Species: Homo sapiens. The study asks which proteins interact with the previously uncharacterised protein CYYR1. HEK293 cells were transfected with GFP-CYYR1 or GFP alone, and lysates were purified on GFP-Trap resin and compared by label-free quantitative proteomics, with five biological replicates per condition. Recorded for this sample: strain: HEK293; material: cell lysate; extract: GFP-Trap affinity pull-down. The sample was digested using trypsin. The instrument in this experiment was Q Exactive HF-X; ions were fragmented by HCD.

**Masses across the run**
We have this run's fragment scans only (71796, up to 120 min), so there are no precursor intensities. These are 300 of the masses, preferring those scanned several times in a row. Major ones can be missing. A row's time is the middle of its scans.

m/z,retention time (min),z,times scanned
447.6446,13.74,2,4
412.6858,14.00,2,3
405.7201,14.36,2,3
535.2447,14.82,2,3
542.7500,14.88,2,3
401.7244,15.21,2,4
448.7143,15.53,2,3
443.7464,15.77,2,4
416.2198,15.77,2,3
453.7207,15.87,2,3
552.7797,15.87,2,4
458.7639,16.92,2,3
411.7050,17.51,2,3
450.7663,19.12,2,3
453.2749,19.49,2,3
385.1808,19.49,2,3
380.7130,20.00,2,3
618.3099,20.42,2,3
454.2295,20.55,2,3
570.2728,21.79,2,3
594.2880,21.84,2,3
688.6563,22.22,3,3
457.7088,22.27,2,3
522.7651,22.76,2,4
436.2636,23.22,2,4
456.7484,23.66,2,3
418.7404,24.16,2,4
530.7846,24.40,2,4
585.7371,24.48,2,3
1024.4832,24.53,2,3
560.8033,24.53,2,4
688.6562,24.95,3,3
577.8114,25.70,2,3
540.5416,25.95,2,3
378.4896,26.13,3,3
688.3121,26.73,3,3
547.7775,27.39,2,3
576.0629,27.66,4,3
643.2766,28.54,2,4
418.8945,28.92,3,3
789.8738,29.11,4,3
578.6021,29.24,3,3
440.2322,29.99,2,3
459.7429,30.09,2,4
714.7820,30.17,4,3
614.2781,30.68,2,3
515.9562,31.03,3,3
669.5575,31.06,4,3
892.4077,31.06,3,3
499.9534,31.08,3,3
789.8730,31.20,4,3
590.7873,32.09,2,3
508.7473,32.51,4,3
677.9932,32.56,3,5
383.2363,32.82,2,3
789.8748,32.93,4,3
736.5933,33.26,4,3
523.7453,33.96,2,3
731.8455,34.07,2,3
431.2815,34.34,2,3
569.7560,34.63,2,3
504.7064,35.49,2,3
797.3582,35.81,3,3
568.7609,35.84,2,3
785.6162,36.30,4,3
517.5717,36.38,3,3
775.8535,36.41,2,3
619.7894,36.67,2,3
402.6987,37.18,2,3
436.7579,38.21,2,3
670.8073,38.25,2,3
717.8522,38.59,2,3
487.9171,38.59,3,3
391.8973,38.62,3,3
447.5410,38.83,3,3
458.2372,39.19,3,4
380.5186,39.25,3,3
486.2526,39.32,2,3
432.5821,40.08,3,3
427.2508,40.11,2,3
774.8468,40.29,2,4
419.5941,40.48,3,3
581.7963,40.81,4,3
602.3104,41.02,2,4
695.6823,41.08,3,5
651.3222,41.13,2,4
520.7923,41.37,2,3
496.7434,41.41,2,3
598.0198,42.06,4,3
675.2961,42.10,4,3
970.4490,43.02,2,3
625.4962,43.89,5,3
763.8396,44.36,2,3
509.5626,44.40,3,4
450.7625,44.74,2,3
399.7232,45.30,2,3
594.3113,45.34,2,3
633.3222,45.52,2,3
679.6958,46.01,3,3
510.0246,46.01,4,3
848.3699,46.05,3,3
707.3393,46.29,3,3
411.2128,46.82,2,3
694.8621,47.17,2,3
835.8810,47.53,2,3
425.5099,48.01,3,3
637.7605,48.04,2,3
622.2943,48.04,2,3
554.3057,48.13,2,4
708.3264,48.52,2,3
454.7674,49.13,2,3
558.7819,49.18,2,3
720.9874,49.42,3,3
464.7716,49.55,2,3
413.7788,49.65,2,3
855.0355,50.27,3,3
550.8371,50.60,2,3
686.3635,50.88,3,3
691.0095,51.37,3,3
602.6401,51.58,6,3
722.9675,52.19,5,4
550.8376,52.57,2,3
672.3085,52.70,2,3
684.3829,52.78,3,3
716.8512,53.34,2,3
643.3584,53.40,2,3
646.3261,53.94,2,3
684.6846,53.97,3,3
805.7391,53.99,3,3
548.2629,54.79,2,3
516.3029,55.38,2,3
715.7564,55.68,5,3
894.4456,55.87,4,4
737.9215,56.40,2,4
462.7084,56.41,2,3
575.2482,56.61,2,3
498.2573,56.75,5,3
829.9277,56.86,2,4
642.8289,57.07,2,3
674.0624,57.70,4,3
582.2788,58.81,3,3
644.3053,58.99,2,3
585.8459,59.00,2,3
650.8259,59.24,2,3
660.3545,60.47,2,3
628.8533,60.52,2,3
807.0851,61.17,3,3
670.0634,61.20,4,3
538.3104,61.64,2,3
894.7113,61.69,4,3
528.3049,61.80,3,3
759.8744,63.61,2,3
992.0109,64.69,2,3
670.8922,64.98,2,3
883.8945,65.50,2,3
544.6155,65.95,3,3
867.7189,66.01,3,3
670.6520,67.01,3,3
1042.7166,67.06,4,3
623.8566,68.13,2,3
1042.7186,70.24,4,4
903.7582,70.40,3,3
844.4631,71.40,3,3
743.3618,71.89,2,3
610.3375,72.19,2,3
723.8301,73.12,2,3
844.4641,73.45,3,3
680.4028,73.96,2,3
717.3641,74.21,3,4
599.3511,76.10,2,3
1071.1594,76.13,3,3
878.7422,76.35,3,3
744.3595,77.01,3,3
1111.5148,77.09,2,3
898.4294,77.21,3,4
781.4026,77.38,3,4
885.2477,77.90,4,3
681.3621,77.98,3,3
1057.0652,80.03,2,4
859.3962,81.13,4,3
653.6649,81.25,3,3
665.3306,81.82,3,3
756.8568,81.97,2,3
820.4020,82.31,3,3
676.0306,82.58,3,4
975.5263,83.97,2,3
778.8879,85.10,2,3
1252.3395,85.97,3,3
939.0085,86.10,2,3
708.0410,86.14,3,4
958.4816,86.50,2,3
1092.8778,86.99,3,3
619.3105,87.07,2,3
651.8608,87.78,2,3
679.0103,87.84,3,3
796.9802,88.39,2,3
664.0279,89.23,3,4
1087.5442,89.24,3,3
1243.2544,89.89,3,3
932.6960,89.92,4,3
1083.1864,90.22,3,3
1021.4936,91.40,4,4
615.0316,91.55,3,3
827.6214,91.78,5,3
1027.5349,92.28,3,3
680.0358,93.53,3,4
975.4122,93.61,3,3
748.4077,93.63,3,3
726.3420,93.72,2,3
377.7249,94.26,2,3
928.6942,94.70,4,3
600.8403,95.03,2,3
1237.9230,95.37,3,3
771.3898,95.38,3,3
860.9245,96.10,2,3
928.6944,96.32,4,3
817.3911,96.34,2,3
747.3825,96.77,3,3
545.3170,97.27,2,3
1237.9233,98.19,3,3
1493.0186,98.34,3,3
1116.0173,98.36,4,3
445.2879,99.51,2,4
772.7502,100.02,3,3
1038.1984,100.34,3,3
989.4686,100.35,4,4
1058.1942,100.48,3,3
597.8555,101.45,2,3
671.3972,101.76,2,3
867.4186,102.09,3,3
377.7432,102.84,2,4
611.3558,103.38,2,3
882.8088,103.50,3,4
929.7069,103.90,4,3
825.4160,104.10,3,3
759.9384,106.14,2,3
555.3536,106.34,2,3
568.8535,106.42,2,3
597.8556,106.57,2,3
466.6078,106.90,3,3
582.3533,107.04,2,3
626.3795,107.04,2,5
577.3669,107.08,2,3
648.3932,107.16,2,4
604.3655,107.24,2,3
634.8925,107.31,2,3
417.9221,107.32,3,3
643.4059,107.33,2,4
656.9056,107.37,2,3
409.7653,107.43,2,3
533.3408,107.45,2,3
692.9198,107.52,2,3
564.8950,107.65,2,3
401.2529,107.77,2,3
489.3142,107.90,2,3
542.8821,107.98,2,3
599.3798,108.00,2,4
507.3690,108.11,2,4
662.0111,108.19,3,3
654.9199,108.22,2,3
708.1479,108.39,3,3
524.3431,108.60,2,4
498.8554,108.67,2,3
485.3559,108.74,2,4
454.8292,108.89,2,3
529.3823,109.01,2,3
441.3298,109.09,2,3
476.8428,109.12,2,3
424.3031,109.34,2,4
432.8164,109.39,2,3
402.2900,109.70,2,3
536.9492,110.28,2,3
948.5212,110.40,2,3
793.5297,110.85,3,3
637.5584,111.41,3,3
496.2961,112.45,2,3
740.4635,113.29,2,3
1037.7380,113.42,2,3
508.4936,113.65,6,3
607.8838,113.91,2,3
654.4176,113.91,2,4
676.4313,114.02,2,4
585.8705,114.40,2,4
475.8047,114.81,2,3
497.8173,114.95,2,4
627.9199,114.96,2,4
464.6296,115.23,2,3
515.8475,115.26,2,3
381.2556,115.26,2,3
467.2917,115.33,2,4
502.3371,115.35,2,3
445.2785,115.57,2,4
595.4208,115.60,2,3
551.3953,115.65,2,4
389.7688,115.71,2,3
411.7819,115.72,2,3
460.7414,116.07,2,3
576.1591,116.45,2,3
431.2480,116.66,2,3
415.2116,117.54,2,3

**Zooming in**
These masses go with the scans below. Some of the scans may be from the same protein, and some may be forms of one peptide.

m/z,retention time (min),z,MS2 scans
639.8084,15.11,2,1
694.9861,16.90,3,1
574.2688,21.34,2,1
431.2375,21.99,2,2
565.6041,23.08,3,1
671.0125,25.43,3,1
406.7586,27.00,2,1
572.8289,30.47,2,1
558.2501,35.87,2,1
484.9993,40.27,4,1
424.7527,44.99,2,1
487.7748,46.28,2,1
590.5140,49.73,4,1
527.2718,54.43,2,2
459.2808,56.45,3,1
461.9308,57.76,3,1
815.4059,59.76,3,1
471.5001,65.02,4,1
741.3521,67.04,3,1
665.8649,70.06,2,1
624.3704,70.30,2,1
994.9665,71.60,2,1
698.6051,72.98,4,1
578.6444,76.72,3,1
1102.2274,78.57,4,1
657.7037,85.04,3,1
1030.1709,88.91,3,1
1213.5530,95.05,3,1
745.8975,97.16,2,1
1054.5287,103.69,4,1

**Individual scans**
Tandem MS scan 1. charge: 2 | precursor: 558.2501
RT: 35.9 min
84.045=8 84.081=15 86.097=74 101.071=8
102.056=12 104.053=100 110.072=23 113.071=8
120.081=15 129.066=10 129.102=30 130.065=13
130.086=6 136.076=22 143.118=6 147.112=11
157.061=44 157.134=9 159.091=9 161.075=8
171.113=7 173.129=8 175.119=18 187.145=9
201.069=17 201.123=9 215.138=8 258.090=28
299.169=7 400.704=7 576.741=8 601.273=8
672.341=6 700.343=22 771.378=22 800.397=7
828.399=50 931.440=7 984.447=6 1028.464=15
Peaks accounted for: none
Sequence: unidentified

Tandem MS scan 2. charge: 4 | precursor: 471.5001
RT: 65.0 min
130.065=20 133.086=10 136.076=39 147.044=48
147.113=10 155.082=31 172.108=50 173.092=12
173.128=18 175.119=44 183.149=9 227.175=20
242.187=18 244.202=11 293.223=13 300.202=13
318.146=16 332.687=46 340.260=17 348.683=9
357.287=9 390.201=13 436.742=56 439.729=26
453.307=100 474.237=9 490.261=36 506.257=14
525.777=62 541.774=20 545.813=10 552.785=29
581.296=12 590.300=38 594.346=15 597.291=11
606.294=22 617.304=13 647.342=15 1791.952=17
Peaks accounted for: none
Sequence: not identified

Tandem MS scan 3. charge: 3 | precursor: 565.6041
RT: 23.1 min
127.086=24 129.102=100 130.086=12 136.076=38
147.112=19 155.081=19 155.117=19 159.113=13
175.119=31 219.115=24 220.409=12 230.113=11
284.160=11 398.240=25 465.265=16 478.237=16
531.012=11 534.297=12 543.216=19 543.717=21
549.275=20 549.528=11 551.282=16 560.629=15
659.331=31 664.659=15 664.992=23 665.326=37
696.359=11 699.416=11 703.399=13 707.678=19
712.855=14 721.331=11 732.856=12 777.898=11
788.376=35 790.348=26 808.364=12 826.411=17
Peaks accounted for: 129.102: y1-H2O, 130.086: y1-NH3, 147.112: y1, 284.160: y3-NH3, 398.240: y4, 659.331: y7, 721.331: b8, 788.376: y8, 790.348: b9-H2O, 808.364: b9
Sequence: AHSPAEGASVESSSPGPK
P(correct): 90%
Other contenders: none
From: Folliculin (FLCN, Q8NFG4)

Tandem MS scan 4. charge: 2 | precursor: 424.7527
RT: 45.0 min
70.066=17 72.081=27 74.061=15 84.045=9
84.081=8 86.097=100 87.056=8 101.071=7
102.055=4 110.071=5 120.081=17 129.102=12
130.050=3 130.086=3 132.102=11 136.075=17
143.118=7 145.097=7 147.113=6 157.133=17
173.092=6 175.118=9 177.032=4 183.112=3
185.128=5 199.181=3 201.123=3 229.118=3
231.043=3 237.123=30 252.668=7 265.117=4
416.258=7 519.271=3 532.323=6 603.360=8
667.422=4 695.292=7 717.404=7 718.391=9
Peaks accounted for: 72.081: imm V, 86.097: imm L/I, 87.056: imm N, 132.102: y1, 136.075: imm Y, 229.118: y2-NH3, 532.323: b4, 603.360: b5, 717.404: b6, 718.391: y6-NH3
Sequence: LRYVANL
P(correct): 55%
Other contenders: none
From: Inorganic pyrophosphatase (PPA1, Q15181) (or a close relative), if the peptide is right

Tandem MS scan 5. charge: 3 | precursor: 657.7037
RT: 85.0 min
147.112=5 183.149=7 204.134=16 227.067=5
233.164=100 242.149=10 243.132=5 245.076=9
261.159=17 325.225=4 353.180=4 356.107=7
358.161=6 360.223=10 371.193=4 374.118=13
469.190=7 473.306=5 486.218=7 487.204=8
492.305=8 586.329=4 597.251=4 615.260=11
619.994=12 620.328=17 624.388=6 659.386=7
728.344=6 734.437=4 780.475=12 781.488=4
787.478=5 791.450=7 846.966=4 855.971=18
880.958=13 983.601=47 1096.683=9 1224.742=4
Peaks accounted for: 147.112: y1, 204.134: y2, 227.067: int(ED-H2O), 233.164: a2, 242.149: int(LQ), 243.132: int(IE), 245.076: int(ED), 261.159: b2, 325.225: int(PVK), 353.180: int(ELQ-H2O), 356.107: int(EDE-H2O), 358.161: int(IED), 360.223: y4, 371.193: int(ELQ), 374.118: int(EDE), 473.306: y5, 486.218: int(DELQ), 487.204: int(IEDE), 492.305: y9²⁺, 624.388: int(PVKWI), 659.386: y6, 787.478: y7, 791.450: y14²⁺, 846.966: y15-H2O²⁺, 855.971: y15²⁺, 983.601: y9, 1096.683: y10, 1224.742: y11
Sequence: FIEDELQIPVKWIGVGK
P(correct): 99%
Other contenders: none
From: Adenylosuccinate synthetase isozyme 2 (ADSS2, P30520)

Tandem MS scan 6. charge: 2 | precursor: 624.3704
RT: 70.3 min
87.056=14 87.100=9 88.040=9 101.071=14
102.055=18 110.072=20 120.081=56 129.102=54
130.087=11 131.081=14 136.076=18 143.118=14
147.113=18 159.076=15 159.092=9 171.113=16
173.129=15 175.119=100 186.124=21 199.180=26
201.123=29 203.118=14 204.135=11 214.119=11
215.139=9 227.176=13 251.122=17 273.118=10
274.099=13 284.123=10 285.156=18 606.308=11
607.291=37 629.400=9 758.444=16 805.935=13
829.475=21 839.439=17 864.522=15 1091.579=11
Peaks accounted for: 87.056: imm N, 136.076: imm Y, 143.118: a2, 171.113: b2, 186.124: y2-H2O, 204.135: y2, 285.156: b3, 864.522: y8
Sequence: VANVSLLALYKG
P(correct): 70%
Other contenders: none
From: Small ribosomal subunit protein uS12 (RPS23, P62266), if the peptide is right

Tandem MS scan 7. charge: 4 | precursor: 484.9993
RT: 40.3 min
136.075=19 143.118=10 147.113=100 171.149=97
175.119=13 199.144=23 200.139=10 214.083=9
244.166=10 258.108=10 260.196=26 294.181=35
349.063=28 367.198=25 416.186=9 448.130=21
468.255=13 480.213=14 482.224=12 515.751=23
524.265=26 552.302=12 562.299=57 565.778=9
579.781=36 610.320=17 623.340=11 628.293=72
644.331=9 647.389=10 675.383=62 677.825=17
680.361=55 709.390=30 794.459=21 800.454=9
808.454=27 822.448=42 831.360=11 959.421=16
Peaks accounted for: 136.075: imm Y, 147.113: y1, 200.139: b2, 258.108: int(GAE), 260.196: y2, 515.751: b9²⁺, 552.302: y4, 579.781: b10²⁺, 623.340: y5, 680.361: y6
Sequence: KAPGFEREDQVGAEYLK
P(correct): 99%
Other contenders: none
From: RING finger protein unkempt homolog (UNK, Q9C0B0)

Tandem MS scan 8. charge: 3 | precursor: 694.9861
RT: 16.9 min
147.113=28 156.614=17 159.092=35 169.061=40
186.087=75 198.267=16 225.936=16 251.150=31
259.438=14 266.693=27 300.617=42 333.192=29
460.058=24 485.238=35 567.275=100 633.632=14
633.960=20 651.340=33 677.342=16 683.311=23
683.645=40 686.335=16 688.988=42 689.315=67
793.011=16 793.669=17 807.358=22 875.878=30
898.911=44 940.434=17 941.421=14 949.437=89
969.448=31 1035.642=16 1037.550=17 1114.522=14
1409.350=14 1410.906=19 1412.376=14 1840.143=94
Peaks accounted for: 147.113: y1, 159.092: imm W, 169.061: b2-NH3, 186.087: b2, 333.192: y2, 485.238: y8²⁺, 567.275: y4-H2O, 688.988: prec-H2O³⁺, 689.315: prec-NH3³⁺, 807.358: b17²⁺, 875.878: b18²⁺, 898.911: y17²⁺, 940.434: y18-H2O²⁺, 949.437: y18²⁺, 969.448: y8
Sequence: GQTGNSSRGPGDGGNRDHWK
P(correct): 90%
Other contenders: none
From: Eukaryotic translation initiation factor 4B (EIF4B, P23588)

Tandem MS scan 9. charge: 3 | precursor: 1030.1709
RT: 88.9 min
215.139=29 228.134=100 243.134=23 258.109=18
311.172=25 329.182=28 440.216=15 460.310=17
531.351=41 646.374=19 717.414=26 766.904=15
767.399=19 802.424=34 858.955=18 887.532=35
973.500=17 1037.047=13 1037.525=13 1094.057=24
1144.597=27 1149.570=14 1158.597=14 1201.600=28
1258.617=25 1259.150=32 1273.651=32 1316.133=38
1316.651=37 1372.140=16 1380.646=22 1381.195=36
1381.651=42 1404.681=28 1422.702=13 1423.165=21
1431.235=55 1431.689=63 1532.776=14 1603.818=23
Peaks accounted for: 215.139: int(LT), 228.134: b2, 311.172: b3-H2O, 329.182: b3, 440.216: b4-H2O, 460.310: y4, 531.351: y5, 646.374: y6, 717.414: y7, 766.904: y14²⁺, 767.399: y14²⁺ iso1, 802.424: y15²⁺, 858.955: y16²⁺, 887.532: y9, 1037.047: y19²⁺, 1094.057: y20²⁺, 1144.597: y11, 1149.570: y21-NH3²⁺, 1201.600: y22²⁺, 1258.617: y23²⁺, 1273.651: y12, 1316.133: y24²⁺, 1372.140: y25-NH3²⁺, 1380.646: y25²⁺, 1404.681: y13, 1422.702: y26-NH3²⁺, 1532.776: y14, 1603.818: y15
Sequence: NLTEDNSQNQDLIAKMEEQGLADASLLK
P(correct): 99%
Other contenders: none
From: Ataxin-10 (ATXN10, Q9UBB4)

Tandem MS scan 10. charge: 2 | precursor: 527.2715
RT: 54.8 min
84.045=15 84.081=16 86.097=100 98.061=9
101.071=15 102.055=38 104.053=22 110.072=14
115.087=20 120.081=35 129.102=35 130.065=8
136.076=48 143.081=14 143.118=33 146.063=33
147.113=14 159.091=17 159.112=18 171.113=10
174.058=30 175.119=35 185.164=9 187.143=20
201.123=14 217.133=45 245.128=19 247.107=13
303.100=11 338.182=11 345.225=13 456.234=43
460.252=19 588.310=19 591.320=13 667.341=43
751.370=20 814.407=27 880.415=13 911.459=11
Peaks accounted for: 84.045: imm E-H2O, 86.097: imm L/I, 102.055: imm E, 115.087: a2, 120.081: imm F, 136.076: imm Y, 143.081: b2, 175.119: y1, 201.123: int(SL), 217.133: int(PF-CO), 245.128: int(PF), 338.182: y2, 456.234: y7²⁺, 667.341: y5, 814.407: y6, 911.459: y7
Sequence: AAPFSLEYR
P(correct): 99%
Other contenders: none
From: Inorganic pyrophosphatase (PPA1, Q15181)

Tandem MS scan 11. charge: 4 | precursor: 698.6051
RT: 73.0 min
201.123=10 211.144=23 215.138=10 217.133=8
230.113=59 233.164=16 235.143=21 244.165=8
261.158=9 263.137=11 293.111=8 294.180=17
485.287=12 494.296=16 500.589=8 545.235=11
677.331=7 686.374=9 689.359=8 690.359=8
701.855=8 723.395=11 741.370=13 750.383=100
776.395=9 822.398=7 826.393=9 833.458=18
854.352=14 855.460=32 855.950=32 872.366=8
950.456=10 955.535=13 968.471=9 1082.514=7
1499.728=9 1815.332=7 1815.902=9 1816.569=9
Peaks accounted for: 211.144: int(PL), 235.143: a2, 263.137: b2, 293.111: int(YE), 294.180: y2, 500.589: y13³⁺, 545.235: int(PFGQD), 701.855: y12²⁺, 741.370: y13-H2O²⁺, 750.383: y13²⁺, 854.352: b7-H2O, 855.460: y15²⁺, 872.366: b7, 955.535: y8, 1082.514: b9
Sequence: VYETYESPLPIPFGQDHGPLKEFK
P(correct): 90%
Other contenders: none
From: tRNA-splicing endonuclease subunit Sen2 (TSEN2, Q8NCE0)

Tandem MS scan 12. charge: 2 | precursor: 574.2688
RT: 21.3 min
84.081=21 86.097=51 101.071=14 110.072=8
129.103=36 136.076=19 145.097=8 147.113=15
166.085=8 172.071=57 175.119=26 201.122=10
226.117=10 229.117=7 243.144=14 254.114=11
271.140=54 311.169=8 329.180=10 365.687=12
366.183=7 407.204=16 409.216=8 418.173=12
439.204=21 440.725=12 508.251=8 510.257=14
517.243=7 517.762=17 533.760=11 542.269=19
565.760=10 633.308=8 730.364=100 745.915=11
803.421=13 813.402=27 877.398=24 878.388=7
Peaks accounted for: 110.072: imm H, 172.071: b2, 175.119: y1, 243.144: a3, 254.114: b3-NH3, 271.140: b3, 365.687: y6²⁺, 407.204: y7-CH4SO²⁺, 409.216: y3, 418.173: b4, 439.204: y7²⁺, 517.243: y9²⁺, 542.269: prec-CH4SO²⁺, 565.760: prec-NH3²⁺, 633.308: y5, 730.364: y6, 813.402: y7-CH4SO, 877.398: y7
Sequence: NGVM[+15.9949]PSHFSR
P(correct): 99%
Other contenders: none
From: Small ribosomal subunit protein eS19 (RPS19, P39019)

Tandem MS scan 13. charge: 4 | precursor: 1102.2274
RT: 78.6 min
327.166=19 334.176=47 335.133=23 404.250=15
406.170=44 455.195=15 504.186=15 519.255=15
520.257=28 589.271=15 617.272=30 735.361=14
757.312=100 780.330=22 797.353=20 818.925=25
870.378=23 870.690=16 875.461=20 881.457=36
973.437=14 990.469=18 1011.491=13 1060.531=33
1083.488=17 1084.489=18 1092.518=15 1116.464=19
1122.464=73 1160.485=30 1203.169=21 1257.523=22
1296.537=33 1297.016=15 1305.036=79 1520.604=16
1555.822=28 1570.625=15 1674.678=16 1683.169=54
Peaks accounted for: 327.166: int(PQT), 334.176: b3, 335.133: int(NYG), 404.250: y4, 406.170: int(NYGA), 520.257: b4, 617.272: b5-NH3, 757.312: int(PQTWED), 780.330: b6-NH3, 797.353: b6, 1060.531: y10, 1160.485: y22²⁺, 1257.523: y24²⁺
Sequence: GYIWNYGAIPQTWEDPGHNDKHTGCCGDNDPIDVCEIGSK at M+1
P(correct): 30%
Other contenders: GYIWNYGAIPQ[+0.9840]TWEDPGHNDKHTGCCGDNDPIDVCEIGSK (15%); GYIWNYGAIPQTWEDPGHNDKHTGCCGDN[+0.9840]DPIDVCEIGSK (5%); GYIWNYGAIPQTWEDPGHN[+0.9840]DKHTGCCGDNDPIDVCEIGSK (5%)
Either deamidation, or the instrument picked a heavier isotope.
From: Inorganic pyrophosphatase (PPA1, Q15181), if the peptide is right

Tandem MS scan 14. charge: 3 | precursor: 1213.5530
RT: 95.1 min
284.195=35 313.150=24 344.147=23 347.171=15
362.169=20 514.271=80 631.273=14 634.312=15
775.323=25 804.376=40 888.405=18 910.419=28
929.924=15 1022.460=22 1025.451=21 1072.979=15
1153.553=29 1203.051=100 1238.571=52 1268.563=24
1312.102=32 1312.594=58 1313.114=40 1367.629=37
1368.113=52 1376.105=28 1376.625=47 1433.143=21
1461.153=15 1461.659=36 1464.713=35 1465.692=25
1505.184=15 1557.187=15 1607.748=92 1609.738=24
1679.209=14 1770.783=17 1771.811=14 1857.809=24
Peaks accounted for: 284.195: b3, 347.171: int(QFA), 362.169: int(PYT), 631.273: b6, 634.312: y6, 775.323: b8, 804.376: y14²⁺, 888.405: b9, 910.419: y8, 1022.460: y17²⁺, 1025.451: y9, 1072.979: y18²⁺, 1153.553: y10, 1203.051: y20²⁺, 1238.571: y21²⁺, 1268.563: y11, 1312.102: y22²⁺, 1312.594: y22²⁺ iso1, 1367.629: y23-NH3²⁺, 1376.105: y23²⁺, 1461.153: y25²⁺, 1461.659: y25²⁺ iso1, 1607.748: y14, 1609.738: b29-H2O²⁺, 1770.783: y15, 1857.809: y16
Sequence: AIVEDCSGIQFAPYTWSYPEIDKDFESSGLDR
P(correct): 99%
Other contenders: none
From: Tubulin-specific chaperone C (TBCC, Q15814)

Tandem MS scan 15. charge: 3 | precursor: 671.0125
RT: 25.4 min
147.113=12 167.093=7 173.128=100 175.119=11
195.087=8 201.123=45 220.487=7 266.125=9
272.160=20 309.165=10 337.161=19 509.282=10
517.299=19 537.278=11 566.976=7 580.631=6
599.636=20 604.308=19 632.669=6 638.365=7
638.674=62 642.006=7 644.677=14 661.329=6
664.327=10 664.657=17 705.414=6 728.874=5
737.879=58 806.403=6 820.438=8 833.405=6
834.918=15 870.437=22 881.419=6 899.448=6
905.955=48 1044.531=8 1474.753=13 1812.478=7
Peaks accounted for: 147.113: y1, 167.093: int(GH-CO), 173.128: a2, 195.087: int(GH), 201.123: b2, 266.125: int(AGH), 272.160: b3, 337.161: int(AAGH), 509.282: a6, 537.278: b6, 580.631: y16³⁺, 604.308: y17³⁺, 705.414: y6, 728.874: y13-H2O²⁺, 737.879: y13²⁺, 806.403: y14²⁺, 820.438: y7, 834.918: y15²⁺, 870.437: y16²⁺, 905.955: y17²⁺, 1044.531: y9, 1474.753: y13
Sequence: SLAAGHPGYISHDKETSIK
P(correct): 99%
Other contenders: none
From: Folliculin (FLCN, Q8NFG4)

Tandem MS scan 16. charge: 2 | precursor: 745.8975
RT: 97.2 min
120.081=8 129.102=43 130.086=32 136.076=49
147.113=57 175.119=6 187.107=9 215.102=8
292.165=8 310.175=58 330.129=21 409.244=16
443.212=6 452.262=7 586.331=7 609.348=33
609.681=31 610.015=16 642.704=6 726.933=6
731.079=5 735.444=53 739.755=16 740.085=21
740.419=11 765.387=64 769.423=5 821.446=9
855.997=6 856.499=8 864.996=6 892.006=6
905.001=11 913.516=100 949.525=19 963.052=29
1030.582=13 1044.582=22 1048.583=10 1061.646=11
Peaks accounted for: 120.081: imm F, 175.119: y1, 187.107: a2, 215.102: b2, 330.129: b3, 443.212: b4, 821.446: y7, 1048.583: y9
Sequence: DVDLVQSAFEVLR
P(correct): 90%
Other contenders: none
From: Folliculin (FLCN, Q8NFG4)

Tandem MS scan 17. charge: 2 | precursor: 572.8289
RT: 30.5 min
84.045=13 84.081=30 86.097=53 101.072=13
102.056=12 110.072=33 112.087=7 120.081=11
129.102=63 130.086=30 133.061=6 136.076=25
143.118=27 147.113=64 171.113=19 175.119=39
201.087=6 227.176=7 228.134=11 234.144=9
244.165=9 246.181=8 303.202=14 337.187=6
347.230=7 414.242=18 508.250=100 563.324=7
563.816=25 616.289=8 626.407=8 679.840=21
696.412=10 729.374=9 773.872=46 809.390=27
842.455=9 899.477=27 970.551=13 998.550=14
Peaks accounted for: 84.045: imm E-H2O, 84.081: imm K-NH3, 86.097: imm L/I, 102.056: imm E, 112.087: imm R-NH3, 129.102: y1-H2O, 130.086: y1-NH3, 147.113: y1, 246.181: y2, 303.202: y3, 616.289: b6, 729.374: b7, 842.455: b8, 899.477: b9, 970.551: a10, 998.550: b10
Sequence: VCARGEIIGVK
P(correct): 98%
Other contenders: none
From: Inorganic pyrophosphatase (PPA1, Q15181)

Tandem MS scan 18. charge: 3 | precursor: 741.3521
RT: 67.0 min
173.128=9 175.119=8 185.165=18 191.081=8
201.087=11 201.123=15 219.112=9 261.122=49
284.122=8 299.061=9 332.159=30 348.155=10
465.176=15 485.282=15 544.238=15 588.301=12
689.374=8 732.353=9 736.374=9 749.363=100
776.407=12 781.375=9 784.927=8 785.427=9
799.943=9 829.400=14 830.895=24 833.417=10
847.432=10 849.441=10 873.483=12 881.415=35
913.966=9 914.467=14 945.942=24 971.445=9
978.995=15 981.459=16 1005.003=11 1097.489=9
Peaks accounted for: 173.128: int(SL-CO), 175.119: y1, 201.087: int(AE), 201.123: int(SL), 219.112: int(FA), 261.122: b2, 332.159: b3, 348.155: int(FAE), 544.238: b5-H2O, 588.301: y5, 749.363: y15²⁺, 830.895: y16²⁺, 881.415: y17²⁺, 945.942: y18²⁺, 971.445: y9, 981.459: y19²⁺
Sequence: [+42.0106]-AFAETYPAASSLPNGDCGRPR
P(correct): 90%
Other contenders: none
From: Adenylosuccinate synthetase isozyme 2 (ADSS2, P30520)

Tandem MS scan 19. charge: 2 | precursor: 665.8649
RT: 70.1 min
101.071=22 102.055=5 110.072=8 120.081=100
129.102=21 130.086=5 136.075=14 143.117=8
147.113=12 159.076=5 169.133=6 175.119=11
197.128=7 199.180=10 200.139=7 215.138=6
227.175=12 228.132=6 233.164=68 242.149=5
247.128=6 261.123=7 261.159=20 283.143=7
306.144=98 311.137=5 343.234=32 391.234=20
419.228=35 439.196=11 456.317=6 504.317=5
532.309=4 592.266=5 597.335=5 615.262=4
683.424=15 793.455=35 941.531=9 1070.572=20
Against scan 5, this peptide measures about 640.37 Da lighter. The peaks in common include scan 5's b2 and y1. Moved by the same mass: that scan's y9 to 343.234 (y3 here), y10 to 456.317 (y4 here).
Peaks accounted for: 101.071: imm Q, 102.055: imm E, 120.081: imm F, 129.102: y1-H2O, 130.086: y1-NH3, 147.113: y1, 233.164: a2, 261.159: b2, 343.234: y3, 456.317: y4, 941.531: y8, 1070.572: y9
Sequence: FIEDELQIPVK
P(correct): 99%
Other contenders: none
From: Adenylosuccinate synthetase isozyme 2 (ADSS2, P30520)

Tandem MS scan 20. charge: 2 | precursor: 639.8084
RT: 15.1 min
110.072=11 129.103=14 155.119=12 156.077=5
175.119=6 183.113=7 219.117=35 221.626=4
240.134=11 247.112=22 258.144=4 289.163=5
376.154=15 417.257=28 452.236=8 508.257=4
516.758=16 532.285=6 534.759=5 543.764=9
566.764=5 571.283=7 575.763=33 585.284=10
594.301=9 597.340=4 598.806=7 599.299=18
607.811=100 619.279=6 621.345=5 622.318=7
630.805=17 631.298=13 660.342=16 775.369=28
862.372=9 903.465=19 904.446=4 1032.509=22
Peaks accounted for: 129.103: y1-H2O, 183.113: b2-CH4SO, 219.117: a2, 240.134: int(EK-H2O), 247.112: b2, 258.144: int(EK), 376.154: b3, 417.257: y4, 452.236: y8²⁺, 516.758: y9²⁺, 532.285: y5, 607.811: prec-CH4SO²⁺, 619.279: b5, 630.805: prec-H2O²⁺, 631.298: prec-NH3²⁺, 660.342: y6, 775.369: y7, 903.465: y8, 1032.509: y9
Sequence: M[+15.9949]VEKDQDGGRK
P(correct): 99%
Other contenders: none
From: Small ribosomal subunit protein eS19 (RPS19, P39019)

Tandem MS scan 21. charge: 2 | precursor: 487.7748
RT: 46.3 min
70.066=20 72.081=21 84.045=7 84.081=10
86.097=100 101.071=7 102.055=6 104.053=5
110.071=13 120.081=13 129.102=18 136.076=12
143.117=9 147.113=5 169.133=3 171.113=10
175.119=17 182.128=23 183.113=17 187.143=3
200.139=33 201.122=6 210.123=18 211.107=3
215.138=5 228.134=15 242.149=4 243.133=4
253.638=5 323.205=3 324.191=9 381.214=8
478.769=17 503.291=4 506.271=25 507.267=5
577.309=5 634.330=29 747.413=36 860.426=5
Peaks accounted for: 70.066: imm P, 72.081: imm V, 84.045: imm Q-NH3, 86.097: imm L/I, 101.071: a1, 120.081: imm F, 143.117: int(LG-CO), 171.113: int(LG), 175.119: y1, 200.139: a2, 210.123: b2-H2O, 211.107: b2-NH3, 228.134: b2, 242.149: int(LGA), 253.638: y4²⁺, 323.205: b3-H2O, 324.191: b3-NH3, 381.214: b4-NH3, 478.769: prec-H2O²⁺, 506.271: y4, 577.309: y5, 634.330: y6, 747.413: y7
Sequence: QVLGAPSFR
P(correct): 99%
Other contenders: none
From: Folliculin (FLCN, Q8NFG4)

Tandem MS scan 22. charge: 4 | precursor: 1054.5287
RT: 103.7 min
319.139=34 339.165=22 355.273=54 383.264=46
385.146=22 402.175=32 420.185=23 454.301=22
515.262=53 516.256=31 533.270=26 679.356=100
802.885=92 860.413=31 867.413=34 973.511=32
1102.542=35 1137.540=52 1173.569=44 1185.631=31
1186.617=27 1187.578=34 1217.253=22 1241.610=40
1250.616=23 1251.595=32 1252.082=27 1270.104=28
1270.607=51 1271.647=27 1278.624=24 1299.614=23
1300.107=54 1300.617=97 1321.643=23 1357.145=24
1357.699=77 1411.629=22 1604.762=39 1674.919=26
Peaks accounted for: 383.264: b4, 802.885: y14²⁺, 860.413: y15²⁺, 973.511: y8, 1250.616: y10, 1321.643: y11, 1604.762: y14
Sequence: VLGILAMIDEGETDWKVIAINVDDPDAANYNDINDVKR
P(correct): 60%
Other contenders: none
From: Inorganic pyrophosphatase (PPA1, Q15181), if the peptide is right

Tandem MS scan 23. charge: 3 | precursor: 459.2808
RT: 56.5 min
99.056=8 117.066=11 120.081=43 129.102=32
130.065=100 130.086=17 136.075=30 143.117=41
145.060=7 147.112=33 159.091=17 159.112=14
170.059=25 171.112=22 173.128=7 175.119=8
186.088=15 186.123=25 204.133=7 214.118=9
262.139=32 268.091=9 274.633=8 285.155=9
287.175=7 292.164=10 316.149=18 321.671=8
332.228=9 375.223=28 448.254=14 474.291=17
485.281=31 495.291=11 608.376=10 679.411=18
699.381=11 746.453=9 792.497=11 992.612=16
Peaks accounted for: 129.102: y1-H2O, 130.086: y1-NH3, 136.075: imm Y, 143.117: a2, 147.112: y1, 171.112: b2, 186.123: y2-H2O, 204.133: y2, 285.155: b3, 332.228: y3, 495.291: y4, 608.376: y5, 679.411: y6, 792.497: y7, 992.612: y9
Sequence: VANVSLLALYKGK
P(correct): 99%
Other contenders: none
From: Small ribosomal subunit protein uS12 (RPS23, P62266)

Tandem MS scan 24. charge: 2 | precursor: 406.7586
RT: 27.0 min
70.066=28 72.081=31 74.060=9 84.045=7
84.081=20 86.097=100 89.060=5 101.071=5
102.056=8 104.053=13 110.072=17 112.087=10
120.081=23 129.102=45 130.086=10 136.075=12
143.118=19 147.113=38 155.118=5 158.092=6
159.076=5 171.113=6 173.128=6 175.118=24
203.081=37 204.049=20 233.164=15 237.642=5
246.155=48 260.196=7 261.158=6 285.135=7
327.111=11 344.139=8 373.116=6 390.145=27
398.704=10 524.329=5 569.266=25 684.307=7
Peaks accounted for: none
Sequence: not identified

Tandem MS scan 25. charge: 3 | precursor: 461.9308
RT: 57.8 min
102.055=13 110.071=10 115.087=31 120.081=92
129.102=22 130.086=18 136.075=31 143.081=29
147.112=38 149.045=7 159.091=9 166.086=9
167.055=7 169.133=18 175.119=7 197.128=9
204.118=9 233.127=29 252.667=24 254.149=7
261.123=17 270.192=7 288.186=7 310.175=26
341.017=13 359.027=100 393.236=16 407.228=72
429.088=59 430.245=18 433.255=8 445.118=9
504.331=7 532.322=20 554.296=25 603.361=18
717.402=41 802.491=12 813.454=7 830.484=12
Peaks accounted for: 120.081: imm F, 129.102: y1-H2O, 130.086: y1-NH3, 136.075: imm Y, 147.112: y1, 204.118: y3²⁺, 233.127: int(PY-CO), 261.123: int(PY), 270.192: b2, 310.175: y2, 407.228: y3, 433.255: b3, 504.331: a4, 532.322: b4, 554.296: y4, 603.361: b5, 717.402: b6, 802.491: a7, 813.454: b7-NH3, 830.484: b7
Sequence: LRYVANLFPYK
P(correct): 50%
Other contenders: LRYVANIFPYK (50%)
I/L variants: identical fragment masses.
From: Inorganic pyrophosphatase (PPA1, Q15181) (or a close relative)

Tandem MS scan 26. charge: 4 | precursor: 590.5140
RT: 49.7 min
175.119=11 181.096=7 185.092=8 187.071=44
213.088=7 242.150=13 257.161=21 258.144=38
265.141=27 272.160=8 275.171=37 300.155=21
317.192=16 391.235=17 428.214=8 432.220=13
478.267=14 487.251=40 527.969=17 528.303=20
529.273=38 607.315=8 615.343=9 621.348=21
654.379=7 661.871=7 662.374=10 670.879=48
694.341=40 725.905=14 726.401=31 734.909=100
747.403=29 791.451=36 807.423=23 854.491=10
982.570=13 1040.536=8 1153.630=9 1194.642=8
Peaks accounted for: 175.119: y1, 258.144: b3, 265.141: y5²⁺, 317.192: y3, 432.220: y4, 529.273: y5
Sequence: GISCM[+15.9949]NTTLSESPFKCDPDAAR
P(correct): 60%
Other contenders: none
From: Inorganic pyrophosphatase (PPA1, Q15181), if the peptide is right
Probable second peptide in the scan: DAIQVVREELKPDQK (3+), giving 187.071: b2, 275.171: y2, 300.155: b3, 428.214: b4, 487.251: y4, 615.343: y5, 1040.536: b9

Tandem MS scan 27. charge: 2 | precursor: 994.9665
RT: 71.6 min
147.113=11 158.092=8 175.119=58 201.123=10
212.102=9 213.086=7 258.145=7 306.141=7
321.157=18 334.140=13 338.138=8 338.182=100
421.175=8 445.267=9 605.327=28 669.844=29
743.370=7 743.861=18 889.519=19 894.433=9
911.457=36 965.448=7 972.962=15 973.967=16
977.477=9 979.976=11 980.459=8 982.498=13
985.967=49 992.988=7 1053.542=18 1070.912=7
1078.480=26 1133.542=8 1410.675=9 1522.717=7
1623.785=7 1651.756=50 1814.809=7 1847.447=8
Relative to scan 10, the neutral mass is about 935.39 Da heavier. The peaks in common include scan 10's y1, y2 and y7. Moved by the same mass: that scan's b2 to 1078.480 (b10 here).
Peaks accounted for: 158.092: y1-NH3, 175.119: y1, 201.123: int(SL), 306.141: a3, 321.157: y2-NH3, 334.140: b3, 338.182: y2, 421.175: b4, 605.327: y10²⁺, 669.844: y11²⁺, 894.433: y7-NH3, 911.457: y7, 982.498: y8, 985.967: prec-H2O²⁺, 1053.542: y9, 1078.480: b10, 1522.717: b14, 1651.756: b15, 1814.809: b16
Sequence: [+42.0106]-SGFSTEERAAPFSLEYR
P(correct): 99%
Other contenders: none
From: Inorganic pyrophosphatase (PPA1, Q15181)

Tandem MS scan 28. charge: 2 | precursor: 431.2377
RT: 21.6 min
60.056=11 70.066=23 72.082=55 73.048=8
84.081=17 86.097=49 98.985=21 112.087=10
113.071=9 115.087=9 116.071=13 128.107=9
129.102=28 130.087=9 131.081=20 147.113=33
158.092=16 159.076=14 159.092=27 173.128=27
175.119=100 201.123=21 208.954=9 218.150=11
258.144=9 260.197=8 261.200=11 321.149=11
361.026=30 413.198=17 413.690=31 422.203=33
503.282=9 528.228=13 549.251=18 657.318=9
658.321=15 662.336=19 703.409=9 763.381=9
Peaks accounted for: 72.082: imm V, 84.081: imm K-NH3, 86.097: imm L/I, 129.102: y1-H2O, 130.087: y1-NH3, 131.081: a2, 147.113: y1, 159.076: b2, 258.144: y2-NH3, 503.282: y4, 703.409: y6
Sequence: ASSLEVQK
P(correct): 90%
Other contenders: none
From: Protein CIP2A (CIP2A, Q8TCG1)

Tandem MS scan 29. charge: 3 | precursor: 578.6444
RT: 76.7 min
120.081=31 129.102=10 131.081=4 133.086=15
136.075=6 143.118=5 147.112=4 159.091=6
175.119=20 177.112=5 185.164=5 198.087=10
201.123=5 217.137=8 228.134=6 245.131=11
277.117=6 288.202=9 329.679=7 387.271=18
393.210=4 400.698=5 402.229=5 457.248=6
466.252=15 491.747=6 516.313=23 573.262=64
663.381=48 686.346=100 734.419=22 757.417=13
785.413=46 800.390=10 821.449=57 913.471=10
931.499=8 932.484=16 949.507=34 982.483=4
Relative to scan 16, the neutral mass is about 243.13 Da heavier. Recurring here: that scan's y1 and y7. Moved by the same mass: that scan's b3 to 573.262 (b5 here), b4 to 686.346 (b6 here).
Peaks accounted for: 120.081: imm F, 175.119: y1, 228.134: int(VQ), 277.117: int(FE), 288.202: y2, 387.271: y3, 393.210: b7²⁺, 466.252: y8-H2O²⁺, 491.747: b9-H2O²⁺, 516.313: y4, 573.262: b5, 663.381: y5, 686.346: b6, 734.419: y6, 757.417: a7, 785.413: b7, 821.449: y7, 913.471: b8, 931.499: y8-H2O, 932.484: y8-NH3, 949.507: y8
Sequence: SRDVDLVQSAFEVLR
P(correct): 99%
Other contenders: none
From: Folliculin (FLCN, Q8NFG4)

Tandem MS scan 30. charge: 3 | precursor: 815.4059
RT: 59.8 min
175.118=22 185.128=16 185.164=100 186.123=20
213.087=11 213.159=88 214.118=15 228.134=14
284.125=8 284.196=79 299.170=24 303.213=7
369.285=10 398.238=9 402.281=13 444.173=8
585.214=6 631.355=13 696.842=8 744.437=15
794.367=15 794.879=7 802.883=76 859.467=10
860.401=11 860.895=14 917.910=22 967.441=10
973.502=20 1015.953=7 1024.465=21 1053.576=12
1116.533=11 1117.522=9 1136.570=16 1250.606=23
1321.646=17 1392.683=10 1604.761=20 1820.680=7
Peaks accounted for: 175.118: y1, 185.128: int(IA), 185.164: a2, 186.123: int(NV-CO), 213.087: int(DP), 213.159: b2, 214.118: int(NV), 228.134: int(IN), 284.125: int(PDA), 284.196: b3, 299.170: int(AIN), 303.213: y2, 398.238: int(AINV), 402.281: y3, 444.173: int(NVDD), 631.355: y5, 696.842: y12²⁺, 744.437: y6, 794.367: y14-NH3²⁺, 802.883: y14²⁺, 859.467: y7, 860.401: y15²⁺, 860.895: y15²⁺ iso1, 917.910: y16²⁺, 967.441: y17²⁺, 973.502: y8, 1015.953: y18-NH3²⁺, 1024.465: y18²⁺, 1116.533: y20²⁺, 1136.570: y9, 1250.606: y10, 1321.646: y11, 1392.683: y12, 1604.761: y14
Sequence: VIAINVDDPDAANYNDINDVKR
P(correct): 99%
Other contenders: none
From: Inorganic pyrophosphatase (PPA1, Q15181)

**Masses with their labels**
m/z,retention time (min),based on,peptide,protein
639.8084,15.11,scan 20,M[+15.9949]VEKDQDGGRK,RPS19
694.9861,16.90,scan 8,GQTGNSSRGPGDGGNRDHWK,EIF4B
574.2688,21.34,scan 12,NGVM[+15.9949]PSHFSR,RPS19
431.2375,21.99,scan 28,ASSLEVQK,CIP2A
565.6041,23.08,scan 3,AHSPAEGASVESSSPGPK,FLCN
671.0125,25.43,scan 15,SLAAGHPGYISHDKETSIK,FLCN
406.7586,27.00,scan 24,not assigned,-
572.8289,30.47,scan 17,VCARGEIIGVK,PPA1
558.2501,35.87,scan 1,not assigned,-
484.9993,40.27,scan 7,KAPGFEREDQVGAEYLK,UNK
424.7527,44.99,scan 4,LRYVANL (uncertain),"PPA1 (or a close relative), if the peptide is right"
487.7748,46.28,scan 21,QVLGAPSFR,FLCN
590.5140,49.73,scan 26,GISCM[+15.9949]NTTLSESPFKCDPDAAR (uncertain),"PPA1, if the peptide is right"
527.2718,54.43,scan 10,AAPFSLEYR,PPA1
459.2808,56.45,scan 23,VANVSLLALYKGK,RPS23
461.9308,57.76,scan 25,LRYVANLFPYK (I or L uncertain),PPA1 (or a close relative)
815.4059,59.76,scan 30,VIAINVDDPDAANYNDINDVKR,PPA1
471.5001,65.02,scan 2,not assigned,-
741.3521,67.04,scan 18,[+42.0106]-AFAETYPAASSLPNGDCGRPR,ADSS2
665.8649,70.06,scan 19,FIEDELQIPVK,ADSS2
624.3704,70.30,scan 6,VANVSLLALYKG (uncertain),"RPS23, if the peptide is right"
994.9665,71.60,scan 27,[+42.0106]-SGFSTEERAAPFSLEYR,PPA1
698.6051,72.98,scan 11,VYETYESPLPIPFGQDHGPLKEFK,TSEN2
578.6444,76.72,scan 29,SRDVDLVQSAFEVLR,FLCN
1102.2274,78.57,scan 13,GYIWNYGAIPQTWEDPGHNDKHTGCCGDNDPIDVCEIGSK at M+1 (only a guess),"PPA1, if the peptide is right"
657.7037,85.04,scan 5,FIEDELQIPVKWIGVGK,ADSS2
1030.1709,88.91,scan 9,NLTEDNSQNQDLIAKMEEQGLADASLLK,ATXN10
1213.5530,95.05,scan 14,AIVEDCSGIQFAPYTWSYPEIDKDFESSGLDR,TBCC
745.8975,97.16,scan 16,DVDLVQSAFEVLR,FLCN
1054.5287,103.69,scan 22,VLGILAMIDEGETDWKVIAINVDDPDAANYNDINDVKR (uncertain),"PPA1, if the peptide is right"

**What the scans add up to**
- Scans 3, 15, 16, 21 and 29: 5 peptides of Folliculin (FLCN, Q8NFG4). These scans cover residues 60-77, 87-105, 354-362 and 378-392 of its 579 residues.
- Scans 5, 18 and 19: 3 peptides of Adenylosuccinate synthetase isozyme 2 (ADSS2, P30520). These scans cover residues 2-22 and 431-447 of its 456 residues.
- Scans 10, 17, 25, 27 and 30: 5 peptides of Inorganic pyrophosphatase (PPA1, Q15181). These scans cover residues 2-18, 78-88, 129-139 and 156-177 of its 289 residues. 1 of the peptides could also come from a close relative. Scans 4, 13, 22 and 26 may belong here too.
- Scans 12 and 20: 2 peptides of Small ribosomal subunit protein eS19 (RPS19, P39019). These scans cover residues 85-94 and 112-122 of its 145 residues.